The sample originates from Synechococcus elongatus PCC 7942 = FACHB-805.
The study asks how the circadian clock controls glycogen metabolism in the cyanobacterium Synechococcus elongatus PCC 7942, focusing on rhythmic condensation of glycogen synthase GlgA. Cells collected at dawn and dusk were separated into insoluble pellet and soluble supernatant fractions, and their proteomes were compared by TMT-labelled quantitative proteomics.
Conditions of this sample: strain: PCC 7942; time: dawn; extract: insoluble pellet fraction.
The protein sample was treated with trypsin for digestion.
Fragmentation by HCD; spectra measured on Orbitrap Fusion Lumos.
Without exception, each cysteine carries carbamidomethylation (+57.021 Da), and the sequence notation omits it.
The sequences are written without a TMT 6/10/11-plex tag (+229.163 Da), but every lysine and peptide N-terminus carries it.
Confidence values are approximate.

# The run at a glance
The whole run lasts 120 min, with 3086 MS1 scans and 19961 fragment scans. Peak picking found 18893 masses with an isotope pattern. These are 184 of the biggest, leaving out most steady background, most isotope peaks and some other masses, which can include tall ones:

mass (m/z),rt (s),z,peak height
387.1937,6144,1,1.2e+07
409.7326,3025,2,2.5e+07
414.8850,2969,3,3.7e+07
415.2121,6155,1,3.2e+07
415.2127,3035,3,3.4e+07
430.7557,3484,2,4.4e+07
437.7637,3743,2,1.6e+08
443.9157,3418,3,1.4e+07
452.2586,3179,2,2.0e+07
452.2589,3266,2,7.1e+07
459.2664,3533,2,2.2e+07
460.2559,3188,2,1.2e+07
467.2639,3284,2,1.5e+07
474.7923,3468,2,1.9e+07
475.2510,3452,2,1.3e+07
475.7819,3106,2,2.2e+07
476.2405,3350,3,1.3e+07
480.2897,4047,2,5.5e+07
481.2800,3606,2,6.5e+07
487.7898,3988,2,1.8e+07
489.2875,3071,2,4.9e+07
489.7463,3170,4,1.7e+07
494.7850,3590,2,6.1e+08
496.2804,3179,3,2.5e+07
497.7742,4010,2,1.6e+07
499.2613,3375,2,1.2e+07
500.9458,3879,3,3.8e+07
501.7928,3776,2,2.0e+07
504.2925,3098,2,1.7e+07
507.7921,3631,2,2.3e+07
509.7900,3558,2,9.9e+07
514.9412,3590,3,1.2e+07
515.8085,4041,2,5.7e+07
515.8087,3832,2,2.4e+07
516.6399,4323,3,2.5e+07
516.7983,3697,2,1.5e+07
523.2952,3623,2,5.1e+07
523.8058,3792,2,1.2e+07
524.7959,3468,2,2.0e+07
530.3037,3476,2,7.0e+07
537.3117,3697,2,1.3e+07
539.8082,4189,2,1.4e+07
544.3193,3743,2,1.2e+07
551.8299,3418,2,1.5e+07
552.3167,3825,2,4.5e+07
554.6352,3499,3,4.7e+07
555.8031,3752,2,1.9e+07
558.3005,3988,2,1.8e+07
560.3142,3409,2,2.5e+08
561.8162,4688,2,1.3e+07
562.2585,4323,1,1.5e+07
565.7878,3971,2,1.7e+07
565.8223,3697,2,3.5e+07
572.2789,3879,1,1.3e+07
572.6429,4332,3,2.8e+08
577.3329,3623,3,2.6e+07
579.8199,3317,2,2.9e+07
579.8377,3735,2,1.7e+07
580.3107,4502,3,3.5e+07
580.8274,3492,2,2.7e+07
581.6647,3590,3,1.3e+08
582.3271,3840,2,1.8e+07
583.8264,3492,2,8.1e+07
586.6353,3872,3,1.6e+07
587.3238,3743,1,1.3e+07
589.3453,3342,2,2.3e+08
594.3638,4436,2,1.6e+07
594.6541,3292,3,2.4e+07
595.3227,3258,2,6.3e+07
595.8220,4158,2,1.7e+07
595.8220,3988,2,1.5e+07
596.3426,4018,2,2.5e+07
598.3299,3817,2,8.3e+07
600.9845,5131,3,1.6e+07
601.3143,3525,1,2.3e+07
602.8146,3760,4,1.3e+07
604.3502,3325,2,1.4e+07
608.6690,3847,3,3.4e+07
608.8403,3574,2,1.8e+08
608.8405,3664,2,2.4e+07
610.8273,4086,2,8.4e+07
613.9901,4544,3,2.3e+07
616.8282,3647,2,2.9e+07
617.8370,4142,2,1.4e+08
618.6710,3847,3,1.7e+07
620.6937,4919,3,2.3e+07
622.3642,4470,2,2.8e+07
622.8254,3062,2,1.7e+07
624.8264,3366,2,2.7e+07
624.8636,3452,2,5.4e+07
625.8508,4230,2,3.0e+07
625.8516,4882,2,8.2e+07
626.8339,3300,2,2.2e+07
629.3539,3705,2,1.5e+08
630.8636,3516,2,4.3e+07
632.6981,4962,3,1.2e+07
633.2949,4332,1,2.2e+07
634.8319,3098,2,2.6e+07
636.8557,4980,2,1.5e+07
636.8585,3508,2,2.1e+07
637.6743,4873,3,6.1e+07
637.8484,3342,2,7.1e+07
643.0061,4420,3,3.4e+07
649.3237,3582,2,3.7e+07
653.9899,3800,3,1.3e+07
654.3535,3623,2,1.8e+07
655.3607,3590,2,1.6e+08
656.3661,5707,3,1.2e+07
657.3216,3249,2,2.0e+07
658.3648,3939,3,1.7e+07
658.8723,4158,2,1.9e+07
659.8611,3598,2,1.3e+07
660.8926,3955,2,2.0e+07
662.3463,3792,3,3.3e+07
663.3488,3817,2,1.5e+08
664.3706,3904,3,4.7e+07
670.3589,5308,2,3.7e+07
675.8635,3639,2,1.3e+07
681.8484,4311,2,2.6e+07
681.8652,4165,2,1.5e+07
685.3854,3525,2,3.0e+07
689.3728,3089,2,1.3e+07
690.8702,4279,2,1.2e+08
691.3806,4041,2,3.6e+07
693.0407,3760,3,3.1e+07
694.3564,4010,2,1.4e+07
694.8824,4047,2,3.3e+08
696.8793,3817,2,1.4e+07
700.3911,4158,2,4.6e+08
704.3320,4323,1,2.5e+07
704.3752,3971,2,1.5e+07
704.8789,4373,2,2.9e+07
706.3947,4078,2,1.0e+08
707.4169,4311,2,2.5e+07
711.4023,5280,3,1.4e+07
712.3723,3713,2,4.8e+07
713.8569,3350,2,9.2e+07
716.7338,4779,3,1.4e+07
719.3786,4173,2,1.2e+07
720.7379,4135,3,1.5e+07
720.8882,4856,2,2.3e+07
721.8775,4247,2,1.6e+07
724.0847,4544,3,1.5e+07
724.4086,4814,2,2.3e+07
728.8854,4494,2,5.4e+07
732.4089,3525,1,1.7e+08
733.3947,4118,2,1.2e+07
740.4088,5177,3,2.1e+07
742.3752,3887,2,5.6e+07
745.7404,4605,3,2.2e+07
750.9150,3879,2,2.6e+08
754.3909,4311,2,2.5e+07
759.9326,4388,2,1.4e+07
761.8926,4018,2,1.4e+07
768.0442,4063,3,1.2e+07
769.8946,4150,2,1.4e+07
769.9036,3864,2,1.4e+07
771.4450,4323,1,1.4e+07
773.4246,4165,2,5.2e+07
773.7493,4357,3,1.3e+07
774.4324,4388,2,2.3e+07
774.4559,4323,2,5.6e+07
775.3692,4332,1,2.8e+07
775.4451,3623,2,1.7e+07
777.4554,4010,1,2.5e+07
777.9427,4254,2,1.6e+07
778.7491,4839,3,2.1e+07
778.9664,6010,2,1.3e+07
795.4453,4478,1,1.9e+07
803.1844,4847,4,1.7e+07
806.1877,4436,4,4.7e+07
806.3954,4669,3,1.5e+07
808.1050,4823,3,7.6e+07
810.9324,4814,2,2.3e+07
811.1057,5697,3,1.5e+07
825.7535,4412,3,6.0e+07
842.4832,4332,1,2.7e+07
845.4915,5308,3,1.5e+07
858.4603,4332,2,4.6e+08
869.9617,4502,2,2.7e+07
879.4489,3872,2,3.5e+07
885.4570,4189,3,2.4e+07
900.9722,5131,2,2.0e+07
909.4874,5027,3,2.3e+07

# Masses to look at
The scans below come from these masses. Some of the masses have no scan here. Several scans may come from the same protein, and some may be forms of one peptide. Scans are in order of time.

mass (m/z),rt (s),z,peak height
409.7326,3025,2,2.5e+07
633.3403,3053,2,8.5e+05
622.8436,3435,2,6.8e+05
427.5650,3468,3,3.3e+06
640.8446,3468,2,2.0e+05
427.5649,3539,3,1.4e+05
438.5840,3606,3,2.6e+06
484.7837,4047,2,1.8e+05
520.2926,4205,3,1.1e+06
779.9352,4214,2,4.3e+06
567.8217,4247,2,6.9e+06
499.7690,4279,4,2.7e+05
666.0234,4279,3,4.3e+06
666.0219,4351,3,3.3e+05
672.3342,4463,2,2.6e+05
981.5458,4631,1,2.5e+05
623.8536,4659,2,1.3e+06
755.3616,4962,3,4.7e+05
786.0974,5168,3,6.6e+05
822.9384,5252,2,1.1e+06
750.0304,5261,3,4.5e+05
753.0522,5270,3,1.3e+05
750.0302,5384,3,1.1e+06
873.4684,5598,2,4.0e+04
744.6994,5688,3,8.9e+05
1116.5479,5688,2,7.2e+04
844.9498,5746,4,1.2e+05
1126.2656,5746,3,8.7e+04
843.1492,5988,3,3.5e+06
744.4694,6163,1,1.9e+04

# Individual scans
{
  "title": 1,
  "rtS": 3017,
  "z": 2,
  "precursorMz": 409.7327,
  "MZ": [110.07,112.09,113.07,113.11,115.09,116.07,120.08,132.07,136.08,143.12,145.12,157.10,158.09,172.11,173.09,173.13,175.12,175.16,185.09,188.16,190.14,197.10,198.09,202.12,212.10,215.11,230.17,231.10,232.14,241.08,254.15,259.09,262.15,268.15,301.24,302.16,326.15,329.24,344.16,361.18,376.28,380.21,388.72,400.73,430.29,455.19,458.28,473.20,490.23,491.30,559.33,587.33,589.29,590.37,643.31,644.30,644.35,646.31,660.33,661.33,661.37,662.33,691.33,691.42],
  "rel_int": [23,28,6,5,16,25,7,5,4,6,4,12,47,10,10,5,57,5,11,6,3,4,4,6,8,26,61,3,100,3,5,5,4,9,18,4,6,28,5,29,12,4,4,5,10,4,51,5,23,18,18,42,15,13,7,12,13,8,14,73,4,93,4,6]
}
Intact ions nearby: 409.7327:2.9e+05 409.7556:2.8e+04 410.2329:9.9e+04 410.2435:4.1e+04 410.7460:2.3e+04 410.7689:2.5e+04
Ranking: no peptide assigned

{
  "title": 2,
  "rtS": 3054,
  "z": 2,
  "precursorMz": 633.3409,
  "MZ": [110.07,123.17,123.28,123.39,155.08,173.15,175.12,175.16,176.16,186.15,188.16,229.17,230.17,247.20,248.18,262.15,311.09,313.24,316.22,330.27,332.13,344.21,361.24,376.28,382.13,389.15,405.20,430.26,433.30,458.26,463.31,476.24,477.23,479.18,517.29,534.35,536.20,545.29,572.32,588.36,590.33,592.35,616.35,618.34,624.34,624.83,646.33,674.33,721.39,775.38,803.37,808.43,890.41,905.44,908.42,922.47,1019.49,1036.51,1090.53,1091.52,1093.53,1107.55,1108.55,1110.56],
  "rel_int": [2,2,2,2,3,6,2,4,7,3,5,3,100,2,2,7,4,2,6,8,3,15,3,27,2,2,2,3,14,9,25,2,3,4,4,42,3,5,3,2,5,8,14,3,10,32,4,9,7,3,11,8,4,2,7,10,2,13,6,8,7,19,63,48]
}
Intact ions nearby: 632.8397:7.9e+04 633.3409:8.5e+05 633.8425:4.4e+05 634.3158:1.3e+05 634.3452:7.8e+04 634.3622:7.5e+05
Ranking:
#1 NNSEESK (prob. 0.99)
Source protein: Glycosyltransferase 2-like domain-containing protein (Synpcc7942_0053, Q31S84)
Ions assigned: y1+ at 376.28, y2+ at 463.31, y3+ at 592.35, y4+ at 721.39, y5+ at 808.43, y6+ at 922.47, b1+ at 344.21, b2+ at 458.26, b3+ at 545.29, b4+ at 674.33, b5+ at 803.37, b6+ at 890.41, y6-NH3+ at 905.44, a1+ at 316.22, a2+ at 430.26, a3+ at 517.29, a4+ at 646.33, a5+ at 775.38, precursor-H2O++ at 624.34, precursor-NH3++ at 624.83, whole tag at 230.17

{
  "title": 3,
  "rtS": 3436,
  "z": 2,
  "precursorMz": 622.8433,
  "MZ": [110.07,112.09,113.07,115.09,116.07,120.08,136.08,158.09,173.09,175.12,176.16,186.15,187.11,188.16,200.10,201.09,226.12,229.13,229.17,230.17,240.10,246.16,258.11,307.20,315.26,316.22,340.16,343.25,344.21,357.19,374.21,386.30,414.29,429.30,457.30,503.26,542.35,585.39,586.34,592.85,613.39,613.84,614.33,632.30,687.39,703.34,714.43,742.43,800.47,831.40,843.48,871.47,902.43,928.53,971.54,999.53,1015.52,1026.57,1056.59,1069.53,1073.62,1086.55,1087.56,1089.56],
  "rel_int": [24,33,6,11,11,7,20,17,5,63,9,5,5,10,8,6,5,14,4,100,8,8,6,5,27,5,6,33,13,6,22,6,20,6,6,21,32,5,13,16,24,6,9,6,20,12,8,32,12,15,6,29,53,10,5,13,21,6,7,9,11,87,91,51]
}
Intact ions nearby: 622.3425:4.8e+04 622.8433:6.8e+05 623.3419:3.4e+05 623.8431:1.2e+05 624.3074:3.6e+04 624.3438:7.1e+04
Ranking:
#1 LAQAEEQAR (prob. 0.99)
Source protein: Diguanylate cyclase (GGDEF domain) with PAS/PAC and GAF sensors (Synpcc7942_2535, Q31K54)
Ions assigned: y1+ at 175.12, y2+ at 246.16, y3+ at 374.21, y4+ at 503.26, y5+ at 632.30, y6+ at 703.34, y7+ at 831.40, y8+ at 902.43, b1+ at 343.25, b2+ at 414.29, b3+ at 542.35, b4+ at 613.39, b5+ at 742.43, b6+ at 871.47, b7+ at 999.53, y1-NH3+ at 158.09, y2-NH3+ at 229.13, y3-NH3+ at 357.19, a1+ at 315.26, a2+ at 386.30, a4+ at 585.39, a5+ at 714.43, a6+ at 843.48, a7+ at 971.54, precursor-H2O++ at 613.84, precursor-NH3++ at 614.33, imm(R-NH3) at 112.09, whole tag at 230.17

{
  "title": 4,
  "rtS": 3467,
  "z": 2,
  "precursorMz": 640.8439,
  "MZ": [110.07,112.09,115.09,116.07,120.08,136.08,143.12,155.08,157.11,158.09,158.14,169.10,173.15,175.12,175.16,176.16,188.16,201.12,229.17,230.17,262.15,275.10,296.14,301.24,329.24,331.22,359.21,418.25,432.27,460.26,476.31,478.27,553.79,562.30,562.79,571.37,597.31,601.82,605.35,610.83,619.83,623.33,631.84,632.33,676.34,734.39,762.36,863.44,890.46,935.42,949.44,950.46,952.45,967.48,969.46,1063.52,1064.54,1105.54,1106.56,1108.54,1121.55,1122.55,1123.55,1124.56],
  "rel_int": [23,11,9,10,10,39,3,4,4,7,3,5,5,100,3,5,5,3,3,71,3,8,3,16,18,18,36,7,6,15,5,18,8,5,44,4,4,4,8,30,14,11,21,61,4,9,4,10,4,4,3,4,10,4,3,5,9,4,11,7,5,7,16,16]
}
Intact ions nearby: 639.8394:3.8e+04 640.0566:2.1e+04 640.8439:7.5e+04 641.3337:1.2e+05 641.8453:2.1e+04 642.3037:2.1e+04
Ranking:
#1 VFEEESRR (prob. 0.99)
Source protein: GMP synthase [glutamine-hydrolyzing] (guaA, Q5N2F8)
Ions assigned: y1+ at 175.12, y2+ at 331.22, y3+ at 418.25, y5+ at 676.34, y7+ at 952.45, b1+ at 329.24, b2+ at 476.31, b3+ at 605.35, b4+ at 734.39, b5+ at 863.44, b6+ at 950.46, b7+ at 1106.56, b7++ at 553.79, y1-H2O+ at 157.11, y1-NH3+ at 158.09, y7-NH3+ at 935.42, a1+ at 301.24, precursor-H2O++ at 631.84, precursor-NH3++ at 632.33, imm(R-NH3) at 112.09, imm(F) at 120.08, whole tag at 230.17

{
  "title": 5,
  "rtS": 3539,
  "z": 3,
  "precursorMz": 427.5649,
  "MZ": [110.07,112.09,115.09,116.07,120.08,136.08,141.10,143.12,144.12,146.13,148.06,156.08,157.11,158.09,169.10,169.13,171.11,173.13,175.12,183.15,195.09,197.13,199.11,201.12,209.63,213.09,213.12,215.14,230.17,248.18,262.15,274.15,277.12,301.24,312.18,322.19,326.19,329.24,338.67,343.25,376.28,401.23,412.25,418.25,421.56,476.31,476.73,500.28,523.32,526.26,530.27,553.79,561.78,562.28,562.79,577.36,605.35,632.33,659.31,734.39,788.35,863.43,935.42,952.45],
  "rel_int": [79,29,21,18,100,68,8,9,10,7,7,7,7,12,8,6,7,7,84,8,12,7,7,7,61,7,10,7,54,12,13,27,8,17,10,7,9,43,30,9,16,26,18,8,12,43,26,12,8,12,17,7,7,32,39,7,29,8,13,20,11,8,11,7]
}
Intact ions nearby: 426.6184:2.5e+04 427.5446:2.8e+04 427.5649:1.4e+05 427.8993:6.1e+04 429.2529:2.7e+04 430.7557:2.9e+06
Same neutral mass as scan 4, in a different charge state. The peaks in common include scan 4's b2+, b3+, b4+, b5+, b7++, y1+, y3+ and y7+.
Ranking:
#1 VFEEESRR (prob. 0.99)
Source protein: GMP synthase [glutamine-hydrolyzing] (guaA, Q5N2F8)
Ions assigned: y1+ at 175.12, y3+ at 418.25, y3++ at 209.63, y4++ at 274.15, y5++ at 338.67, y7+ at 952.45, y7++ at 476.73, b1+ at 329.24, b2+ at 476.31, b3+ at 605.35, b4+ at 734.39, b5+ at 863.43, b7++ at 553.79, y1-H2O+ at 157.11, y1-NH3+ at 158.09, y3-NH3+ at 401.23, y4-NH3+ at 530.27, y5-NH3+ at 659.31, y6-NH3+ at 788.35, y7-NH3+ at 935.42, a1+ at 301.24, a3+ at 577.36, precursor-H2O+++ at 421.56, int FE at 277.12, imm(R-NH3) at 112.09, imm(F) at 120.08, whole tag at 230.17

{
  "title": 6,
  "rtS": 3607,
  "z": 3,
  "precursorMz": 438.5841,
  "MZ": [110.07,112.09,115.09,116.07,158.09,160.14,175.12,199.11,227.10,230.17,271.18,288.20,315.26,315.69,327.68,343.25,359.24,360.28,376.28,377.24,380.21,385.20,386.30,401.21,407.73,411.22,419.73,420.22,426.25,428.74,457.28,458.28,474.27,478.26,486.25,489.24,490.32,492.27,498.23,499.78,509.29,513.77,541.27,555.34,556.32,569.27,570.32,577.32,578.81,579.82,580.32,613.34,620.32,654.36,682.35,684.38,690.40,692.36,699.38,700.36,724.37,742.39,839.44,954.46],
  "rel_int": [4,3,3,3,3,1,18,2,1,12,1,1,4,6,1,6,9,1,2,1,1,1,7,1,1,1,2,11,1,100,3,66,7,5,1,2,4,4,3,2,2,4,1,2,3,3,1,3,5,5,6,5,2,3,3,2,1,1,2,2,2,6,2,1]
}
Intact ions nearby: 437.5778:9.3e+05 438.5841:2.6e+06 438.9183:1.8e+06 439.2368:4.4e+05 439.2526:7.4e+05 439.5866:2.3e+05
Ranking:
#1 IDPERDALR (prob. 0.99)
Source protein: Protein splicing (Intein) site (Synpcc7942_1609, Q31MT0)
Ions assigned: y1+ at 175.12, y2+ at 288.20, y3+ at 359.24, y4+ at 474.27, y5++ at 315.69, y6++ at 380.21, y7++ at 428.74, y8++ at 486.25, b1+ at 343.25, b2+ at 458.28, b3+ at 555.34, b4+ at 684.38, b6++ at 478.26, b7++ at 513.77, b8++ at 570.32, y1-NH3+ at 158.09, y2-NH3+ at 271.18, y5-NH3+ at 613.34, y6-NH3+ at 742.39, y7-NH3+ at 839.44, y7-H2O++ at 419.73, y7-NH3++ at 420.22, y8-NH3+ at 954.46, a1+ at 315.26, int PE-CO at 199.11, int PE at 227.10, int DPER at 498.23, int PERDA at 569.27, int PERDAL at 682.35, imm(R-NH3) at 112.09, whole tag at 230.17

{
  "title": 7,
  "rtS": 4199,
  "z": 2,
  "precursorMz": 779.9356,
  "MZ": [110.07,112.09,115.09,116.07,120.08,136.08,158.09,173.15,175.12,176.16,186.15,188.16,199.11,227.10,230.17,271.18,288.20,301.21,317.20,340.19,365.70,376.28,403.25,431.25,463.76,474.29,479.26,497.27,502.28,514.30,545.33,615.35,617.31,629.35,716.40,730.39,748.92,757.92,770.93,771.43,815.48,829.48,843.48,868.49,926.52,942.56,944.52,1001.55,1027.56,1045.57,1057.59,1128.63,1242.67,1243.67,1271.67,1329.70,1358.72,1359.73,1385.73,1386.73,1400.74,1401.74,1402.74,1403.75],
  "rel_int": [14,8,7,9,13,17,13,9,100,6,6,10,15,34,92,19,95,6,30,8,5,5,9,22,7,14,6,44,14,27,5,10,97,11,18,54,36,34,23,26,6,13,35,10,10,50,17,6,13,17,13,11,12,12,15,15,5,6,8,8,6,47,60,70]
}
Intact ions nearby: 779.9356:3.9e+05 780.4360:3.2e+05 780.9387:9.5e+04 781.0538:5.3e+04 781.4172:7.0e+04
Ranking:
#1 SNADLLTTPELR (prob. 0.99)
Source protein: Protein splicing (Intein) site (Synpcc7942_1609, Q31MT0)
Ions assigned: y1+ at 175.12, y2+ at 288.20, y4+ at 514.30, y5+ at 615.35, y6+ at 716.40, y7+ at 829.48, y8+ at 942.56, y9+ at 1057.59, y10+ at 1128.63, y11+ at 1242.67, b1+ at 317.20, b2+ at 431.25, b3+ at 502.28, b4+ at 617.31, b5+ at 730.39, b6+ at 843.48, b8+ at 1045.57, b10+ at 1271.67, y1-NH3+ at 158.09, y2-NH3+ at 271.18, y4-NH3+ at 497.27, b7-H2O+ at 926.52, b8-H2O+ at 1027.56, a2+ at 403.25, a3+ at 474.29, a6+ at 815.48, a10+ at 1243.67, precursor-H2O++ at 770.93, precursor-NH3++ at 771.43, int TP at 199.11, int PE at 227.10, int PEL at 340.19, imm(R-NH3) at 112.09, whole tag at 230.17

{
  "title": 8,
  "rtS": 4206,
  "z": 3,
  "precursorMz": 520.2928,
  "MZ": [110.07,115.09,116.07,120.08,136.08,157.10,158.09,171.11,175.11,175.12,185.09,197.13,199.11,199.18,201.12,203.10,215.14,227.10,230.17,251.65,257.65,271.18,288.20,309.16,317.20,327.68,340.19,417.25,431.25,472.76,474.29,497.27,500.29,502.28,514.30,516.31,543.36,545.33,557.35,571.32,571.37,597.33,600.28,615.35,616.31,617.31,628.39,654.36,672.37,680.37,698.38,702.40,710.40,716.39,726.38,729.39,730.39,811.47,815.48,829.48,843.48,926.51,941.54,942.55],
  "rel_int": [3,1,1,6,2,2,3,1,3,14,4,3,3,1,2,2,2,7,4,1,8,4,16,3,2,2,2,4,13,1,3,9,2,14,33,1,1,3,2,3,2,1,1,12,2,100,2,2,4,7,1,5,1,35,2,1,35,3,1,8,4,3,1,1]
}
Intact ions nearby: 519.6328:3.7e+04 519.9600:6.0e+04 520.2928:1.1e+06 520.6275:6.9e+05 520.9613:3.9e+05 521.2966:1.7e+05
Same neutral mass as scan 7, at another charge and at about the same time. The peaks in common include scan 7's b6+, y1+, y2+, y4+, y5+, y6+, y7+ and y8+.
Ranking:
#1 SNADLLTTPELR (prob. 0.99)
Source protein: Protein splicing (Intein) site (Synpcc7942_1609, Q31MT0)
Ions assigned: y1+ at 175.12, y2+ at 288.20, y3+ at 417.25, y4+ at 514.30, y4++ at 257.65, y5+ at 615.35, y6+ at 716.39, y7+ at 829.48, y8+ at 942.55, b1+ at 317.20, b2+ at 431.25, b3+ at 502.28, b4+ at 617.31, b5+ at 730.39, b6+ at 843.48, y1-NH3+ at 158.09, y2-NH3+ at 271.18, y4-NH3+ at 497.27, y5-H2O+ at 597.33, y6-H2O+ at 698.38, y7-H2O+ at 811.47, b4-NH3+ at 600.28, b7-H2O+ at 926.51, a3+ at 474.29, a5+ at 702.40, a6+ at 815.48, int TP-CO at 171.11, int TT-CO at 175.11, int TT-H2O at 185.09, int LT-H2O at 197.13, int TP at 199.11, int TT at 203.10, int LT at 215.14, int PE at 227.10, int PEL at 340.19, whole tag at 230.17

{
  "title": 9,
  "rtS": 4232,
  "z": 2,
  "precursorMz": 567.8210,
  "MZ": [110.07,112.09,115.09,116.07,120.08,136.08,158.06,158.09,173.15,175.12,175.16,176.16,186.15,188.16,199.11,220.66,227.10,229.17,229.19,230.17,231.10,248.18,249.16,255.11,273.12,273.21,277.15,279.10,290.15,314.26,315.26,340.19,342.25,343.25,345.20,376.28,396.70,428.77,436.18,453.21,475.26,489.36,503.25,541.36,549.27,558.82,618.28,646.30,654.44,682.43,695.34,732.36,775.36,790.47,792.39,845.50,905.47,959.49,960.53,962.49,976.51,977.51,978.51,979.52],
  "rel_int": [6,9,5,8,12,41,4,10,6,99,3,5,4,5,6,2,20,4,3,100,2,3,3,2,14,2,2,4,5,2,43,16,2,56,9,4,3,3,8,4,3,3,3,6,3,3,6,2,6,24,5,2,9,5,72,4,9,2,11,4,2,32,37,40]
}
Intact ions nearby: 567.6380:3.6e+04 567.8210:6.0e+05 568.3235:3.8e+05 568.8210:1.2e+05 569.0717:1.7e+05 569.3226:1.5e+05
Ranking:
#1 LPELYDR (prob. 0.85)
Source protein: Protein splicing (Intein) site (Synpcc7942_1609, Q31MT0)
Ions assigned: y1+ at 175.12, y2+ at 290.15, y3+ at 453.21, y5+ at 695.34, y6+ at 792.39, y6++ at 396.70, b1+ at 343.25, b4+ at 682.43, b5+ at 845.50, b6+ at 960.53, y1-NH3+ at 158.09, y2-NH3+ at 273.12, y3-NH3+ at 436.18, y4-NH3+ at 549.27, y6-NH3+ at 775.36, a1+ at 315.26, a3+ at 541.36, a4+ at 654.44, precursor-H2O++ at 558.82, int PE-CO at 199.11, int PE at 227.10, int LY-CO at 249.16, int LY at 277.15, int YD at 279.10, int PEL at 340.19, int PELY at 503.25, int PELYD at 618.28, imm(R-NH3) at 112.09, imm(Y) at 136.08, whole tag at 230.17

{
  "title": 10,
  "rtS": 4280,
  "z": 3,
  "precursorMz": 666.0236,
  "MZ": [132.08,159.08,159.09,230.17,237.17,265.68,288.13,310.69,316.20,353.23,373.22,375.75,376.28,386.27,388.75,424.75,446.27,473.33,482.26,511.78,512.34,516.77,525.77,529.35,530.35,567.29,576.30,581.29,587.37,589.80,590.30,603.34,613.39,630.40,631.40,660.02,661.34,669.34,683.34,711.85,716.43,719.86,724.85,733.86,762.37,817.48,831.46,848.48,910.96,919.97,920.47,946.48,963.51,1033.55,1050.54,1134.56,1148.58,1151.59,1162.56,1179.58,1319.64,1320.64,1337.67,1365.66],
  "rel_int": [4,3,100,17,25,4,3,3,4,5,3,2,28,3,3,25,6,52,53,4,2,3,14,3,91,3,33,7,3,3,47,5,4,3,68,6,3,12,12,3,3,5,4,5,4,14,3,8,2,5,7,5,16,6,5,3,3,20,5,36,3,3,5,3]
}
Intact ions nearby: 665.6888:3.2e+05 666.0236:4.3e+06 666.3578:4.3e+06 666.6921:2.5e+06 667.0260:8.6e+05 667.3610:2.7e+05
Ranking:
#1 RFSIDDSEWTGPK (prob. 0.99)
Source protein: CobW C-terminal domain-containing protein (Synpcc7942_0956, Q31PN3)
Ions assigned: y1+ at 376.28, y2+ at 473.33, y2++ at 237.17, y3+ at 530.35, y3++ at 265.68, y4+ at 631.40, y4++ at 316.20, y5+ at 817.48, y7+ at 1033.55, y8+ at 1148.58, b1+ at 386.27, b3++ at 310.69, b5+ at 848.48, b5++ at 424.75, b6+ at 963.51, b6++ at 482.26, b7+ at 1050.54, b7++ at 525.77, b8+ at 1179.58, b8++ at 590.30, b9+ at 1365.66, b9++ at 683.34, b10++ at 733.86, b11++ at 762.37, y3-H2O+ at 512.34, y4-H2O+ at 613.39, b3-NH3+ at 603.34, b4-NH3+ at 716.43, b5-NH3+ at 831.46, b6-NH3+ at 946.48, b7-H2O++ at 516.77, b8-NH3+ at 1162.56, b8-H2O++ at 581.29, b10-H2O++ at 724.85, a8+ at 1151.59, a9+ at 1337.67, precursor-H2O+++ at 660.02, int TG at 159.08, int WT at 288.13, imm(W) at 159.09, whole tag at 230.17

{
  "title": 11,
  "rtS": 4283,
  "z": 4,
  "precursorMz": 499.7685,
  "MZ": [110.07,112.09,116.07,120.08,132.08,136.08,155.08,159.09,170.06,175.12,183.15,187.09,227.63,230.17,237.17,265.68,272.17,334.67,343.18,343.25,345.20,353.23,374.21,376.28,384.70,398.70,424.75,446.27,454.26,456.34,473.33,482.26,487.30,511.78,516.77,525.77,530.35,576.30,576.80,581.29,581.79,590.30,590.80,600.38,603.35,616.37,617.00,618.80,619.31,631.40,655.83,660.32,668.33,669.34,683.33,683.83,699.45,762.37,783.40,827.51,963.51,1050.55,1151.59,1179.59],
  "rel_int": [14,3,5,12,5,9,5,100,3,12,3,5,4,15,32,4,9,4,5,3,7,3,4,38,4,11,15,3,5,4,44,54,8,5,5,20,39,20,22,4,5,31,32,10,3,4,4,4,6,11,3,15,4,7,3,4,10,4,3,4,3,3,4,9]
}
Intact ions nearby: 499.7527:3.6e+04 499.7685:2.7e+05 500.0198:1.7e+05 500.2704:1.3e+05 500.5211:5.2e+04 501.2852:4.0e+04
The same neutral mass as scan 10, in a different charge state and at about the same time. Recurring here: that scan's b9++, b11++, y1+, y2+, y2++, y3+, y3++ and y4+.
Ranking:
#1 RFSIDDSEWTGPK (prob. 0.99)
Source protein: CobW C-terminal domain-containing protein (Synpcc7942_0956, Q31PN3)
Ions assigned: y1+ at 376.28, y2+ at 473.33, y2++ at 237.17, y3+ at 530.35, y3++ at 265.68, y4+ at 631.40, b5++ at 424.75, b6+ at 963.51, b6++ at 482.26, b7+ at 1050.55, b7++ at 525.77, b8+ at 1179.59, b8++ at 590.30, b9++ at 683.33, b11++ at 762.37, b3-NH3+ at 603.35, b7-H2O++ at 516.77, b8-H2O++ at 581.29, a8+ at 1151.59, int GP at 155.08, imm(R-NH3) at 112.09, imm(F) at 120.08, imm(W) at 159.09, whole tag at 230.17, b8++ iso1 at 590.80, b9++ iso1 at 683.83

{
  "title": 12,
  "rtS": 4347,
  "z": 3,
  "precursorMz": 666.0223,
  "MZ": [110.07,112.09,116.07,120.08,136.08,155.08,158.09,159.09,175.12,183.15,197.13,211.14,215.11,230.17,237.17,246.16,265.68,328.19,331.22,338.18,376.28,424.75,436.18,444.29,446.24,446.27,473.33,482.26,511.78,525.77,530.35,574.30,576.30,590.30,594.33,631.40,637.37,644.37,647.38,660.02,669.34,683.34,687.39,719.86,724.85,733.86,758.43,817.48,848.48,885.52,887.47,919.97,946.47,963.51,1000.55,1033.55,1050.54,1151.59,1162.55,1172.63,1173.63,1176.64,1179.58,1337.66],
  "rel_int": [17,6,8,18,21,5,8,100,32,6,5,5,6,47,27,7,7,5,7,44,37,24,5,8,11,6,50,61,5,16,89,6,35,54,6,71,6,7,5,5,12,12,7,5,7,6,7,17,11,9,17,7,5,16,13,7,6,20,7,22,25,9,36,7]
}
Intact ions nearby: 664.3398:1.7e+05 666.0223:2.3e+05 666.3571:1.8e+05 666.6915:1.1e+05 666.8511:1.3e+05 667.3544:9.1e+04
Same neutral mass as scan 11, at another charge. Recurring here: scan 11's b8++, b9++, y1+, y2+, y2++, y3+, y3++ and y4+.
Ranking:
#1 RFSIDDSEWTGPK (prob. 0.99)
Source protein: CobW C-terminal domain-containing protein (Synpcc7942_0956, Q31PN3)
Ions assigned: y1+ at 376.28, y2+ at 473.33, y2++ at 237.17, y3+ at 530.35, y3++ at 265.68, y4+ at 631.40, y5+ at 817.48, y7+ at 1033.55, b5+ at 848.48, b5++ at 424.75, b6+ at 963.51, b6++ at 482.26, b7+ at 1050.54, b7++ at 525.77, b8+ at 1179.58, b8++ at 590.30, b9++ at 683.34, b10++ at 733.86, b8-NH3+ at 1162.55, b10-H2O++ at 724.85, a8+ at 1151.59, precursor-H2O+++ at 660.02, int GP at 155.08, imm(R-NH3) at 112.09, imm(F) at 120.08, imm(W) at 159.09, whole tag at 230.17
Likely co-fragmented peptide: TDQLAELVGR [z=2] - y1+ at 175.12, y4+ at 444.29, b2+ at 446.24, b3+ at 574.30, y6+ at 644.37, b4+ at 687.39, b5+ at 758.43, y8+ at 885.52, b6+ at 887.47, b7+ at 1000.55

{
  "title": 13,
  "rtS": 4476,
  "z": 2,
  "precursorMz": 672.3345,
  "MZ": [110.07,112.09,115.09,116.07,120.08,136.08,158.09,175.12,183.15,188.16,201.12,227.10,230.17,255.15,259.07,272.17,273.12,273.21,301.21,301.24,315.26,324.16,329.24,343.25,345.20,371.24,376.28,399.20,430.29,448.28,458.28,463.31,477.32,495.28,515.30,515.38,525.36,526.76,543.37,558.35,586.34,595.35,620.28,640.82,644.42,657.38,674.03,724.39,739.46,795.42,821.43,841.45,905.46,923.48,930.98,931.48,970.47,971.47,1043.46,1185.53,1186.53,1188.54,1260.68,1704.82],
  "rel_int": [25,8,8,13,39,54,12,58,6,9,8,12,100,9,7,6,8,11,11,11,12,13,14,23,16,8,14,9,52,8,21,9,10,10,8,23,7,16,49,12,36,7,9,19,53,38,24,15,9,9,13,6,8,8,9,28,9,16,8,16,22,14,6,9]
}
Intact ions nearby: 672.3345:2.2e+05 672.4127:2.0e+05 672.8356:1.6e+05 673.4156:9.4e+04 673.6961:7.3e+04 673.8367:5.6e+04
Ranking:
#1 AFFEAQMDR (prob. 0.99)
Source protein: CO2 hydration protein (chpY, Q8VPV7)
Ions assigned: y1+ at 175.12, y5+ at 620.28, y8+ at 1043.46, b1+ at 301.21, b2+ at 448.28, b3+ at 595.35, b4+ at 724.39, b5+ at 795.42, b6+ at 923.48, y1-NH3+ at 158.09, y2-NH3+ at 273.12, a1+ at 273.21, imm(R-NH3) at 112.09, imm(F) at 120.08, whole tag at 230.17

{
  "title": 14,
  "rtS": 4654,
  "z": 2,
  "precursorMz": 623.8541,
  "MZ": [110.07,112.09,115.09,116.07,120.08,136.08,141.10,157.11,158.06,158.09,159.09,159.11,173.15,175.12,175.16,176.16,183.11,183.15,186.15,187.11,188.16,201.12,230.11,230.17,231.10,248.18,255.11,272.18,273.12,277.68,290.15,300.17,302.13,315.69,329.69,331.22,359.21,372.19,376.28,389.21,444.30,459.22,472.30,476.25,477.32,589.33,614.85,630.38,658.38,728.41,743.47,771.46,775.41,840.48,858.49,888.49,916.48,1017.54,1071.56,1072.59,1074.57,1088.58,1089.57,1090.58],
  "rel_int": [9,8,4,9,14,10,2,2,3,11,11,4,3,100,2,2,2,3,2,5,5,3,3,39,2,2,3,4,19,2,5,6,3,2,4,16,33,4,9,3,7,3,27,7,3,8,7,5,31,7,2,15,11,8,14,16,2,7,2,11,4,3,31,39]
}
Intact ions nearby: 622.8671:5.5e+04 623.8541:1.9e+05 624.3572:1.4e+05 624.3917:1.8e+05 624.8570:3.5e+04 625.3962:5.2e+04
Ranking:
#1 ELWLSVDR (prob. 0.99)
Source protein: GUN4-like domain-containing protein (Synpcc7942_1883, Q31M06)
Ions assigned: y1+ at 175.12, y2+ at 290.15, y3+ at 389.21, y4+ at 476.25, y5+ at 589.33, y6+ at 775.41, y7+ at 888.49, b1+ at 359.21, b2+ at 472.30, b3+ at 658.38, b4+ at 771.46, b5+ at 858.49, b7+ at 1072.59, y1-H2O+ at 157.11, y1-NH3+ at 158.09, y2-NH3+ at 273.12, y3-NH3+ at 372.19, y4-NH3+ at 459.22, y4-NH3++ at 230.11, b5-H2O+ at 840.48, a1+ at 331.22, a2+ at 444.30, a3+ at 630.38, a4+ at 743.47, precursor-H2O++ at 614.85, int SV-CO at 159.11, int LS-H2O at 183.11, int SV at 187.11, int LS at 201.12, int LW-CO at 272.18, int LW at 300.17, int SVD at 302.13, imm(R-NH3) at 112.09, imm(W) at 159.09, whole tag at 230.17

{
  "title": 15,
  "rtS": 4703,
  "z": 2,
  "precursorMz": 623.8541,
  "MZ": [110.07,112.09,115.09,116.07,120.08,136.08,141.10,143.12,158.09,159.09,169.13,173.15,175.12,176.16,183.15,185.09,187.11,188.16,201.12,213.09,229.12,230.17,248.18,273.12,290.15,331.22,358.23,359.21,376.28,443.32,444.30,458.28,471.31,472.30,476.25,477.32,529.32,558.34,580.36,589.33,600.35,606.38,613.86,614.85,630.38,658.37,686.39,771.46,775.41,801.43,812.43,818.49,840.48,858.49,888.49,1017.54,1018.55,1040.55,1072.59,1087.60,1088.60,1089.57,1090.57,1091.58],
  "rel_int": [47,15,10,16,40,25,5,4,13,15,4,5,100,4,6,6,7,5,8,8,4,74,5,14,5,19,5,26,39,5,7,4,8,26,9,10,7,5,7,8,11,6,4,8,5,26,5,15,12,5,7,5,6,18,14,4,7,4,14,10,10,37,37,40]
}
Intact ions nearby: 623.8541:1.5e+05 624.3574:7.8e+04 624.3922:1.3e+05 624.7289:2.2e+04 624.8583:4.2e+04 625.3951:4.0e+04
The same precursor as scan 14. Shared peaks include that scan's b5+, b7+, y1+, y2+, y4+, y5+, y6+ and y7+.
Ranking:
#1 ELWLSVDR (prob. 0.99)
Source protein: GUN4-like domain-containing protein (Synpcc7942_1883, Q31M06)
Ions assigned: y1+ at 175.12, y2+ at 290.15, y4+ at 476.25, y5+ at 589.33, y6+ at 775.41, y7+ at 888.49, b1+ at 359.21, b2+ at 472.30, b3+ at 658.37, b4+ at 771.46, b5+ at 858.49, b7+ at 1072.59, y1-NH3+ at 158.09, y2-NH3+ at 273.12, b5-H2O+ at 840.48, a1+ at 331.22, a2+ at 444.30, a3+ at 630.38, precursor-H2O++ at 614.85, imm(R-NH3) at 112.09, imm(W) at 159.09, whole tag at 230.17

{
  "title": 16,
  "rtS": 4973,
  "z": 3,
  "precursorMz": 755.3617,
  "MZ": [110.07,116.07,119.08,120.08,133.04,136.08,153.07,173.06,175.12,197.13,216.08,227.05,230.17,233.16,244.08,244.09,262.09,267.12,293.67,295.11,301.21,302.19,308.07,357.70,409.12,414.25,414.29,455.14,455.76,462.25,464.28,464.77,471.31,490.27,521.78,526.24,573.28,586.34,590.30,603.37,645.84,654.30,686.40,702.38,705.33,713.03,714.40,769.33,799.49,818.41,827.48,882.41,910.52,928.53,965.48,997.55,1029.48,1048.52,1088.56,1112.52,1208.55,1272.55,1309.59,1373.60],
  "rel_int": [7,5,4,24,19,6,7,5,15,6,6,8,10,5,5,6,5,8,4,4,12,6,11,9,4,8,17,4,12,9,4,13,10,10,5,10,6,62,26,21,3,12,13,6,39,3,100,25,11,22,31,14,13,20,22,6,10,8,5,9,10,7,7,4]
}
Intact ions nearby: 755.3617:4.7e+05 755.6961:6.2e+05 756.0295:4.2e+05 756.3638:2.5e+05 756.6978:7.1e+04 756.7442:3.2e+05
Ranking:
#1 AIGDQLTCM(ox)FIDQGFM(ox)R (prob. 0.99)
Source protein: GMP synthase [glutamine-hydrolyzing] (guaA, Q5N2F8)
Ions assigned: y1+ at 175.12, y4+ at 526.24, y5+ at 654.30, y6+ at 769.33, y7+ at 882.41, y8+ at 1029.48, b1+ at 301.21, b2+ at 414.29, b3+ at 471.31, b4+ at 586.34, b5+ at 714.40, b6+ at 827.48, b7+ at 928.53, b8+ at 1088.56, y2-NH3++ at 153.07, y4-CH4SO+ at 462.25, y5-CH4SO+ at 590.30, y6-CH4SO+ at 705.33, y7-CH4SO+ at 818.41, y8-CH4SO+ at 965.48, y9-CH4SO+ at 1112.52, y10-CH4SO+ at 1272.55, y11-CH4SO+ at 1373.60, b7-H2O+ at 910.52, a5+ at 686.40, a6+ at 799.49, int GD at 173.06, int TC-H2O at 244.08, int DQ at 244.09, int TC at 262.09, int M(ox)F-CO at 267.12, int M(ox)F at 295.11, int CM(ox) at 308.07, int TCM(ox) at 409.12, int CM(ox)F at 455.14, imm(F) at 120.08, imm(C(cam)) at 133.04, whole tag at 230.17

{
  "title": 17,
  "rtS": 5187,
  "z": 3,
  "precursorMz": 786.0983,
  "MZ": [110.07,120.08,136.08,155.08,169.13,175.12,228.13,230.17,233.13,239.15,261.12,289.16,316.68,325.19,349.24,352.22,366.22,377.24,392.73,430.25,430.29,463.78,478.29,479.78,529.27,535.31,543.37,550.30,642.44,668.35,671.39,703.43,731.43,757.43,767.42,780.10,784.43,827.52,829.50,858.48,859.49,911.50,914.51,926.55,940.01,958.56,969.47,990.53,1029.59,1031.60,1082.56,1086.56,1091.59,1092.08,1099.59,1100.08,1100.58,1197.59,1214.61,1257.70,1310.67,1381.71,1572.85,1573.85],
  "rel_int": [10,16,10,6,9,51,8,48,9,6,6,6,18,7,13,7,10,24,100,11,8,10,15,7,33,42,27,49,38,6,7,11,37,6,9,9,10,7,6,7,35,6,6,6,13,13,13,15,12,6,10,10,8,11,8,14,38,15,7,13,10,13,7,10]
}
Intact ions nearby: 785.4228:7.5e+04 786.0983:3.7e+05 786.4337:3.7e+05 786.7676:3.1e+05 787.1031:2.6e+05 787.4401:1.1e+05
Ranking:
#1 FTGPVQVAIDLSDVRPAGER (prob. 0.99)
Source protein: Protein splicing (Intein) site (Synpcc7942_1609, Q31MT0)
Ions assigned: y1+ at 175.12, y5+ at 529.27, y7++ at 392.73, y10+ at 1099.59, y10++ at 550.30, y11+ at 1214.61, y17++ at 911.50, y18++ at 940.01, y19++ at 990.53, b1+ at 377.24, b2+ at 478.29, b3+ at 535.31, b5+ at 731.43, b6+ at 859.49, b7+ at 958.56, b8+ at 1029.59, b10+ at 1257.70, b13+ at 1572.85, b15++ at 914.51, b19++ at 1091.59, y6-NH3+ at 668.35, y7-NH3+ at 767.42, y9-NH3+ at 969.47, y10-NH3+ at 1082.56, y11-NH3+ at 1197.59, y12-NH3+ at 1310.67, y13-NH3+ at 1381.71, a1+ at 349.24, a5+ at 703.43, precursor-H2O+++ at 780.10, int GP at 155.08, int VQ at 228.13, int PVQ at 325.19, imm(F) at 120.08, whole tag at 230.17, b19++ iso1 at 1092.08, b13+ iso1 at 1573.85

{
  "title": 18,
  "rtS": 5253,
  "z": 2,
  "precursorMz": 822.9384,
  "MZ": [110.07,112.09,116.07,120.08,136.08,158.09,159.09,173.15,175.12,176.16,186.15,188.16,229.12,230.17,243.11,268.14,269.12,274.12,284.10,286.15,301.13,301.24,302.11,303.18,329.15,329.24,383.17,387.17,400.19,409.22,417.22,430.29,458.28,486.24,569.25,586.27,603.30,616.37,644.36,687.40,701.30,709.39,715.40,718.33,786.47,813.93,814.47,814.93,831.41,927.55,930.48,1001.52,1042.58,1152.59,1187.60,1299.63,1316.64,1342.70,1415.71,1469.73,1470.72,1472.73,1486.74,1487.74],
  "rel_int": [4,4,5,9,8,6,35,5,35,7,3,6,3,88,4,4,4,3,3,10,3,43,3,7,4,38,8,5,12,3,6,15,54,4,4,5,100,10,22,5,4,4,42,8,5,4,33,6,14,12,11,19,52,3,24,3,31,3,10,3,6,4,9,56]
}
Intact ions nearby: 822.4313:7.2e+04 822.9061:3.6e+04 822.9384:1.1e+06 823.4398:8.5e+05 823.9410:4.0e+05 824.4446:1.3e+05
Ranking:
#1 VEWAVLDWNQR (prob. 0.99)
Source protein: N-acetyltransferase domain-containing protein (Synpcc7942_0650, Q31QI7)
Ions assigned: y1+ at 175.12, y2+ at 303.18, y3+ at 417.22, y4+ at 603.30, y5+ at 718.33, y6+ at 831.41, y7+ at 930.48, y8+ at 1001.52, y9+ at 1187.60, y10+ at 1316.64, b1+ at 329.24, b2+ at 458.28, b3+ at 644.36, b4+ at 715.40, b5+ at 814.47, b6+ at 927.55, b7+ at 1042.58, b9+ at 1342.70, y1-NH3+ at 158.09, y2-NH3+ at 286.15, y3-NH3+ at 400.19, y4-NH3+ at 586.27, y5-NH3+ at 701.30, a1+ at 301.24, a2+ at 430.29, a3+ at 616.37, a4+ at 687.40, a5+ at 786.47, precursor-H2O++ at 813.93, int LD at 229.12, int NQ at 243.11, int DW-CO at 274.12, int WN at 301.13, int DW at 302.11, int EWA at 387.17, int EWAV at 486.24, imm(R-NH3) at 112.09, imm(W) at 159.09, whole tag at 230.17

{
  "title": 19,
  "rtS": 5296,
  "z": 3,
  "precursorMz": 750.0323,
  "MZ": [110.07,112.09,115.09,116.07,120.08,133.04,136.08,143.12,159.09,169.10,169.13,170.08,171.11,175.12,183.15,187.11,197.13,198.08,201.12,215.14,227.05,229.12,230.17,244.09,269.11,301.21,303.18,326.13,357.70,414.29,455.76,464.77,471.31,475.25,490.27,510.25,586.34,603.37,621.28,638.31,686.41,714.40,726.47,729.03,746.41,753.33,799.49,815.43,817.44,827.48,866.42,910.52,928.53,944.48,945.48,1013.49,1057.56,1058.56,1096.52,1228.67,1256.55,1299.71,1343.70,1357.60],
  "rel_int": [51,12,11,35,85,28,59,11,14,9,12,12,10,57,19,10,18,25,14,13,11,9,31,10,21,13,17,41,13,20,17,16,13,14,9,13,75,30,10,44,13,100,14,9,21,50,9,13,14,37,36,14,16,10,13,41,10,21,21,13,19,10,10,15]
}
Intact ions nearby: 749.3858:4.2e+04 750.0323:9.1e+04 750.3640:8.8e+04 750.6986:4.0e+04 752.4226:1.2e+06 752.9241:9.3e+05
Relative to scan 16, the neutral mass is about 15.99 Da lighter. Recurring here: that scan's b1+, b2+, b3+, b4+, b5+, b6+, b7+ and y1+. Moved by the same mass: that scan's y4+ to 510.25, y5+ to 638.31, y6+ to 753.33, y7+ to 866.42, y8+ to 1013.49.
Ranking:
#1 AIGDQLTCM(ox)FIDQGFMR (prob. 0.99)
Source protein: GMP synthase [glutamine-hydrolyzing] (guaA, Q5N2F8)
Ions assigned: y1+ at 175.12, y4+ at 510.25, y5+ at 638.31, y6+ at 753.33, y7+ at 866.42, y8+ at 1013.49, b1+ at 301.21, b2+ at 414.29, b3+ at 471.31, b4+ at 586.34, b5+ at 714.40, b6+ at 827.48, b7+ at 928.53, y5-NH3+ at 621.28, y9-CH4SO+ at 1096.52, y10-CH4SO+ at 1256.55, y11-CH4SO+ at 1357.60, b7-H2O+ at 910.52, a5+ at 686.41, a6+ at 799.49, int IG-CO at 143.12, int IG at 171.11, int LT-H2O at 197.13, int ID-CO at 201.12, int LT at 215.14, int ID at 229.12, int DQ at 244.09, imm(R-NH3) at 112.09, imm(F) at 120.08, imm(C(cam)) at 133.04, whole tag at 230.17

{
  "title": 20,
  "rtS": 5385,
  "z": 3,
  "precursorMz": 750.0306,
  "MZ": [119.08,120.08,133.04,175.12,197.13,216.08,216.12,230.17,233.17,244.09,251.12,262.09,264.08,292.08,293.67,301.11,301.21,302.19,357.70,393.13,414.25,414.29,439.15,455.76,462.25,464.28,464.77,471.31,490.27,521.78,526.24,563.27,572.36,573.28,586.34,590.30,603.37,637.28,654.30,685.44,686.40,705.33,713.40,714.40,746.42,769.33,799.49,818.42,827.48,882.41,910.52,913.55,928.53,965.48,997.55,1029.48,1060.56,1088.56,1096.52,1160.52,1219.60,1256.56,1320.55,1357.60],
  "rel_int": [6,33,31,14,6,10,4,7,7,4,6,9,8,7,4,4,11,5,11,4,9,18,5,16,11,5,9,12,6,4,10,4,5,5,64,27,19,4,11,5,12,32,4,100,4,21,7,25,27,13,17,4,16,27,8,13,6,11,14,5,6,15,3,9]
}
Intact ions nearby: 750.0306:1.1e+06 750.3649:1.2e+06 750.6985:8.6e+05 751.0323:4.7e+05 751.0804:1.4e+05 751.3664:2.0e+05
Same precursor as scan 19. A modification may sit on another residue here, which would move the fragments between the two sites. Recurring here: scan 19's b1+, b2+, b3+, b4+, b5+, b6+, b7+ and y1+.
Ranking:
#1 AIGDQLTCMFIDQGFM(ox)R (prob. 0.99)
Source protein: GMP synthase [glutamine-hydrolyzing] (guaA, Q5N2F8)
Ions assigned: y1+ at 175.12, y4+ at 526.24, y5+ at 654.30, y6+ at 769.33, y7+ at 882.41, y8+ at 1029.48, y9+ at 1160.52, y10+ at 1320.55, b1+ at 301.21, b2+ at 414.29, b3+ at 471.31, b4+ at 586.34, b5+ at 714.40, b6+ at 827.48, b7+ at 928.53, b8+ at 1088.56, b9+ at 1219.60, y4-CH4SO+ at 462.25, y5-CH4SO+ at 590.30, y5-NH3+ at 637.28, y6-CH4SO+ at 705.33, y7-CH4SO+ at 818.42, y8-CH4SO+ at 965.48, y9-CH4SO+ at 1096.52, y10-CH4SO+ at 1256.56, y11-CH4SO+ at 1357.60, b7-H2O+ at 910.52, a5+ at 686.40, a6+ at 799.49, a8+ at 1060.56, int DQ at 244.09, int TC at 262.09, int CM-CO at 264.08, int CM at 292.08, int GDQ at 301.11, int TCM at 393.13, int CMF at 439.15, imm(F) at 120.08, imm(C(cam)) at 133.04, whole tag at 230.17
Likely co-fragmented peptide: ITQIIDAAGATGYTVVSAGGR [z=3] - b3+ at 572.36, b4+ at 685.44, y8+ at 746.42, b6+ at 913.55

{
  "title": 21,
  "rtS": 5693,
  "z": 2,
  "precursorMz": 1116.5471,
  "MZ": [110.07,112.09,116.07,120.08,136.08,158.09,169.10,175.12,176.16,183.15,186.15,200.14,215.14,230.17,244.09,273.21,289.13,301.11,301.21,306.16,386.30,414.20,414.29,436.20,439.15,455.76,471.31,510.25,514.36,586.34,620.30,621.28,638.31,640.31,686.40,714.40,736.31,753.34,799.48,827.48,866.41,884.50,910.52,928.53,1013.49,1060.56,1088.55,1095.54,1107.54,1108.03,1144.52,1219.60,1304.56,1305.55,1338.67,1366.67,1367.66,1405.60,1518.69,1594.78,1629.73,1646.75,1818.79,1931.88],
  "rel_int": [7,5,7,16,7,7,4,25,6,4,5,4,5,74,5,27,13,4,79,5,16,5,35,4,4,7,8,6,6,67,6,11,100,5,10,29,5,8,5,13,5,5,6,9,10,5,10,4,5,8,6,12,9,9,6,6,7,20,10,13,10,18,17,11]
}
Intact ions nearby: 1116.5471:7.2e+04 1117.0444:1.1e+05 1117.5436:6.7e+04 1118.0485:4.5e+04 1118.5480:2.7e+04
Against scan 20, the neutral mass is about 15.99 Da lighter. Recurring here: scan 20's b3+, b4+, b5+, b6+, b7+, b8+, b9+ and y1+. Shifted by that mass: that scan's y4+ to 510.25, y5+ to 638.31, y6+ to 753.34, y7+ to 866.41, y8+ to 1013.49.
Ranking:
#1 AIGDQLTCMFIDQGFMR (prob. 0.99)
Source protein: GMP synthase [glutamine-hydrolyzing] (guaA, Q5N2F8)
Ions assigned: y1+ at 175.12, y2+ at 306.16, y4+ at 510.25, y5+ at 638.31, y6+ at 753.34, y7+ at 866.41, y8+ at 1013.49, y9+ at 1144.52, y10+ at 1304.56, y11+ at 1405.60, y12+ at 1518.69, y13+ at 1646.75, y15+ at 1818.79, y16+ at 1931.88, b1+ at 301.21, b2+ at 414.29, b3+ at 471.31, b4+ at 586.34, b5+ at 714.40, b6+ at 827.48, b7+ at 928.53, b8+ at 1088.55, b9+ at 1219.60, b10+ at 1366.67, b12+ at 1594.78, y1-NH3+ at 158.09, y2-NH3+ at 289.13, y3-NH3+ at 436.20, y5-NH3+ at 621.28, y6-NH3+ at 736.31, y13-NH3+ at 1629.73, b7-H2O+ at 910.52, a1+ at 273.21, a2+ at 386.30, a5+ at 686.40, a6+ at 799.48, a8+ at 1060.56, a10+ at 1338.67, precursor-H2O++ at 1107.54, precursor-NH3++ at 1108.03, int LT at 215.14, int DQ at 244.09, int GDQ at 301.11, int IGDQ at 414.20, int CMF at 439.15, imm(R-NH3) at 112.09, imm(F) at 120.08, whole tag at 230.17, y10+ iso1 at 1305.55, b10+ iso1 at 1367.66

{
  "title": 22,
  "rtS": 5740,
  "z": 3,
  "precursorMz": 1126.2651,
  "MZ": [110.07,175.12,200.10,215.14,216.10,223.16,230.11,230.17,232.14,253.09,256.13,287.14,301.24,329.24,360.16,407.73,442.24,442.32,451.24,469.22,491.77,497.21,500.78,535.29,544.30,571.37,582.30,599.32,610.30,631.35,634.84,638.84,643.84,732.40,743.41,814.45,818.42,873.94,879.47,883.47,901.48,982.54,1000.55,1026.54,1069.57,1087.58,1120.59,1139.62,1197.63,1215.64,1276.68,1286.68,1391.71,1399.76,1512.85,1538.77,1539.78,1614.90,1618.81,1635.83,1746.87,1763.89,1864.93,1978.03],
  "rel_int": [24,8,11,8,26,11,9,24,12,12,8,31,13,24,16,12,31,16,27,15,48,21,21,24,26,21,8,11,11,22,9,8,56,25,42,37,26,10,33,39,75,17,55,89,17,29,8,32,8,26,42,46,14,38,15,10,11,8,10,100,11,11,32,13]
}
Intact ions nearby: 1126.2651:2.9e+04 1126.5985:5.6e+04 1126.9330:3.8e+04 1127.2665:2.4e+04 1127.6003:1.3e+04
Ranking:
#1 VLEGDASVSQALITQPFDHIFFTGGTAIGR (prob. 0.99)
Source protein: Aldehyde dehydrogenase (Synpcc7942_0489, Q31QZ8)
Ions assigned: y1+ at 175.12, y2+ at 232.14, y7+ at 631.35, y8+ at 732.40, y9+ at 879.47, y10+ at 1026.54, y11+ at 1139.62, y12+ at 1276.68, y12++ at 638.84, y13+ at 1391.71, y14+ at 1538.77, y15+ at 1635.83, y15++ at 818.42, y16+ at 1763.89, y17+ at 1864.93, y18+ at 1978.03, b1+ at 329.24, b2+ at 442.32, b3+ at 571.37, b5+ at 743.41, b6+ at 814.45, b7+ at 901.48, b8+ at 1000.55, b9+ at 1087.58, b10+ at 1215.64, b11+ at 1286.68, b12+ at 1399.76, b13+ at 1512.85, y15-NH3+ at 1618.81, y16-NH3+ at 1746.87, y16-NH3++ at 873.94, b7-H2O+ at 883.47, b8-H2O+ at 982.54, b9-H2O+ at 1069.57, b10-H2O+ at 1197.63, a1+ at 301.24, precursor-NH3+++ at 1120.59, int QA at 200.10, int IT at 215.14, int SQ at 216.10, int TQ at 230.11, int DH at 253.09, int SQA at 287.14, int PFD at 360.16, int PFDH at 497.21, int PFDHI at 610.30, imm(H) at 110.07, whole tag at 230.17, y14+ iso1 at 1539.78

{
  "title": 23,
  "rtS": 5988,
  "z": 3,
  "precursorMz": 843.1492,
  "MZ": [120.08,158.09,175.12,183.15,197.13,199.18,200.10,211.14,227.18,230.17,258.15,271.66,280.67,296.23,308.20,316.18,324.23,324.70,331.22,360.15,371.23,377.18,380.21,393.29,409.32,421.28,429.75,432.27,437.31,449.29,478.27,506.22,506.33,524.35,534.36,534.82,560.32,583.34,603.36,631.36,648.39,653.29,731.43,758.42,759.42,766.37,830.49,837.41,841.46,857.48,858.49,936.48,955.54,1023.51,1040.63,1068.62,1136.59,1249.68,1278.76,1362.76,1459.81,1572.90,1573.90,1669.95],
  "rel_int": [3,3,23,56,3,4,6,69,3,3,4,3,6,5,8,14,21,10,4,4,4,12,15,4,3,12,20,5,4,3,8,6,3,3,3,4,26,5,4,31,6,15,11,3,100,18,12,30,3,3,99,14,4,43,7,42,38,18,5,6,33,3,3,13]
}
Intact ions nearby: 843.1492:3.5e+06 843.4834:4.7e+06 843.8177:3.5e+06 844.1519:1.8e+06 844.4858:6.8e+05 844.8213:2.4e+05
Ranking:
#1 TTQAQVPLPLILSVALFESDR (prob. 0.99)
Source protein: CobW C-terminal domain-containing protein (Synpcc7942_0956, Q31PN3)
Ions assigned: y1+ at 175.12, y3+ at 377.18, y4+ at 506.22, y5+ at 653.29, y6+ at 766.37, y7+ at 837.41, y8+ at 936.48, y9+ at 1023.51, y10+ at 1136.59, y11+ at 1249.68, y12+ at 1362.76, y13+ at 1459.81, y14+ at 1572.90, y15+ at 1669.95, b1+ at 331.22, b2+ at 432.27, b3+ at 560.32, b4+ at 631.36, b5+ at 759.42, b6+ at 858.49, b7+ at 955.54, b8+ at 1068.62, b10+ at 1278.76, y1-NH3+ at 158.09, y3-NH3+ at 360.15, b6-NH3+ at 841.46, a4+ at 603.36, a5+ at 731.43, a6+ at 830.49, a8+ at 1040.63, int PL-CO at 183.15, int VP at 197.13, int LI-CO at 199.18, int QA at 200.10, int PL at 211.14, int LI at 227.18, int SVA at 258.15, int PLP at 308.20, int LPL at 324.23, int LSVA at 371.23, int PLPL at 421.28, int LPLI at 437.31, int PLILS at 524.35, int PLPLI at 534.36, imm(F) at 120.08, whole tag at 230.17, y14+ iso1 at 1573.90

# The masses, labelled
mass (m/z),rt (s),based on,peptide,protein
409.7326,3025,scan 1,unlabelled,-
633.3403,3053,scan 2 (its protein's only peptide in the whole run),NNSEESK,Glycosyltransferase 2-like domain-containing protein (Q31S84) (rests on one peptide)
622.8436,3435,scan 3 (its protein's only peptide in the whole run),LAQAEEQAR,Diguanylate cyclase (GGDEF domain) with PAS/PAC and GAF sensors (Q31K54) (rests on one peptide)
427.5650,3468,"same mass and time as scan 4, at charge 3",VFEEESRR,guaA
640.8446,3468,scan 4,VFEEESRR,guaA
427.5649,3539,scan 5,VFEEESRR,guaA
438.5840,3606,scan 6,IDPERDALR,Protein splicing (Intein) site (Q31MT0)
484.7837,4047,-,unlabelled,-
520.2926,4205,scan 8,SNADLLTTPELR,Protein splicing (Intein) site (Q31MT0)
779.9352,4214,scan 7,SNADLLTTPELR,Protein splicing (Intein) site (Q31MT0)
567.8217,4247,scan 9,LPELYDR,Protein splicing (Intein) site (Q31MT0)
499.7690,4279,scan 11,RFSIDDSEWTGPK,CobW C-terminal domain-containing protein (Q31PN3)
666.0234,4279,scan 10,RFSIDDSEWTGPK,CobW C-terminal domain-containing protein (Q31PN3)
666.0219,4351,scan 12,RFSIDDSEWTGPK,CobW C-terminal domain-containing protein (Q31PN3)
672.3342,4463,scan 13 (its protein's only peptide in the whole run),AFFEAQMDR,chpY (rests on one peptide)
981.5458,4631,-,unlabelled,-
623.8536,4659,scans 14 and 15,ELWLSVDR,GUN4-like domain-containing protein (Q31M06)
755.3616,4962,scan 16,AIGDQLTCM(ox)FIDQGFM(ox)R,guaA
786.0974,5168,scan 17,FTGPVQVAIDLSDVRPAGER,Protein splicing (Intein) site (Q31MT0)
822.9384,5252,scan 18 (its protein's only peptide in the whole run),VEWAVLDWNQR,N-acetyltransferase domain-containing protein (Q31QI7) (rests on one peptide)
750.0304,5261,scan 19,AIGDQLTCM(ox)FIDQGFMR,guaA
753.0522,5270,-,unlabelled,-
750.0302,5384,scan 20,AIGDQLTCMFIDQGFM(ox)R,guaA
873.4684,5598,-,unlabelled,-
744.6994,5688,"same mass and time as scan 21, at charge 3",AIGDQLTCMFIDQGFMR,guaA
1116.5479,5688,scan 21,AIGDQLTCMFIDQGFMR,guaA
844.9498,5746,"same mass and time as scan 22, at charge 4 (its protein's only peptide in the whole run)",VLEGDASVSQALITQPFDHIFFTGGTAIGR,Aldehyde dehydrogenase (Q31QZ8) (rests on one peptide)
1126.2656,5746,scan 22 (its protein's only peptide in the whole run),VLEGDASVSQALITQPFDHIFFTGGTAIGR,Aldehyde dehydrogenase (Q31QZ8) (rests on one peptide)
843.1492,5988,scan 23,TTQAQVPLPLILSVALFESDR,CobW C-terminal domain-containing protein (Q31PN3)
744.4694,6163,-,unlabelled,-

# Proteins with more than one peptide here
- Scans 4, 5, 16, 19, 20 and 21: 2 peptides of GMP synthase [glutamine-hydrolyzing] (guaA, Q5N2F8). These scans cover residues 253-269 and 321-328 of its 534 residues.
- Scans 6, 7, 8, 9 and 17: 4 peptides of Protein splicing (Intein) site (Synpcc7942_1609, Q31MT0). These scans cover residues 200-219, 232-238, 306-314 and 356-367 of its 1137 residues.
- Scans 10, 11, 12 and 23: 2 peptides of CobW C-terminal domain-containing protein (Synpcc7942_0956, Q31PN3). These scans cover residues 197-217 and 331-343 of its 380 residues.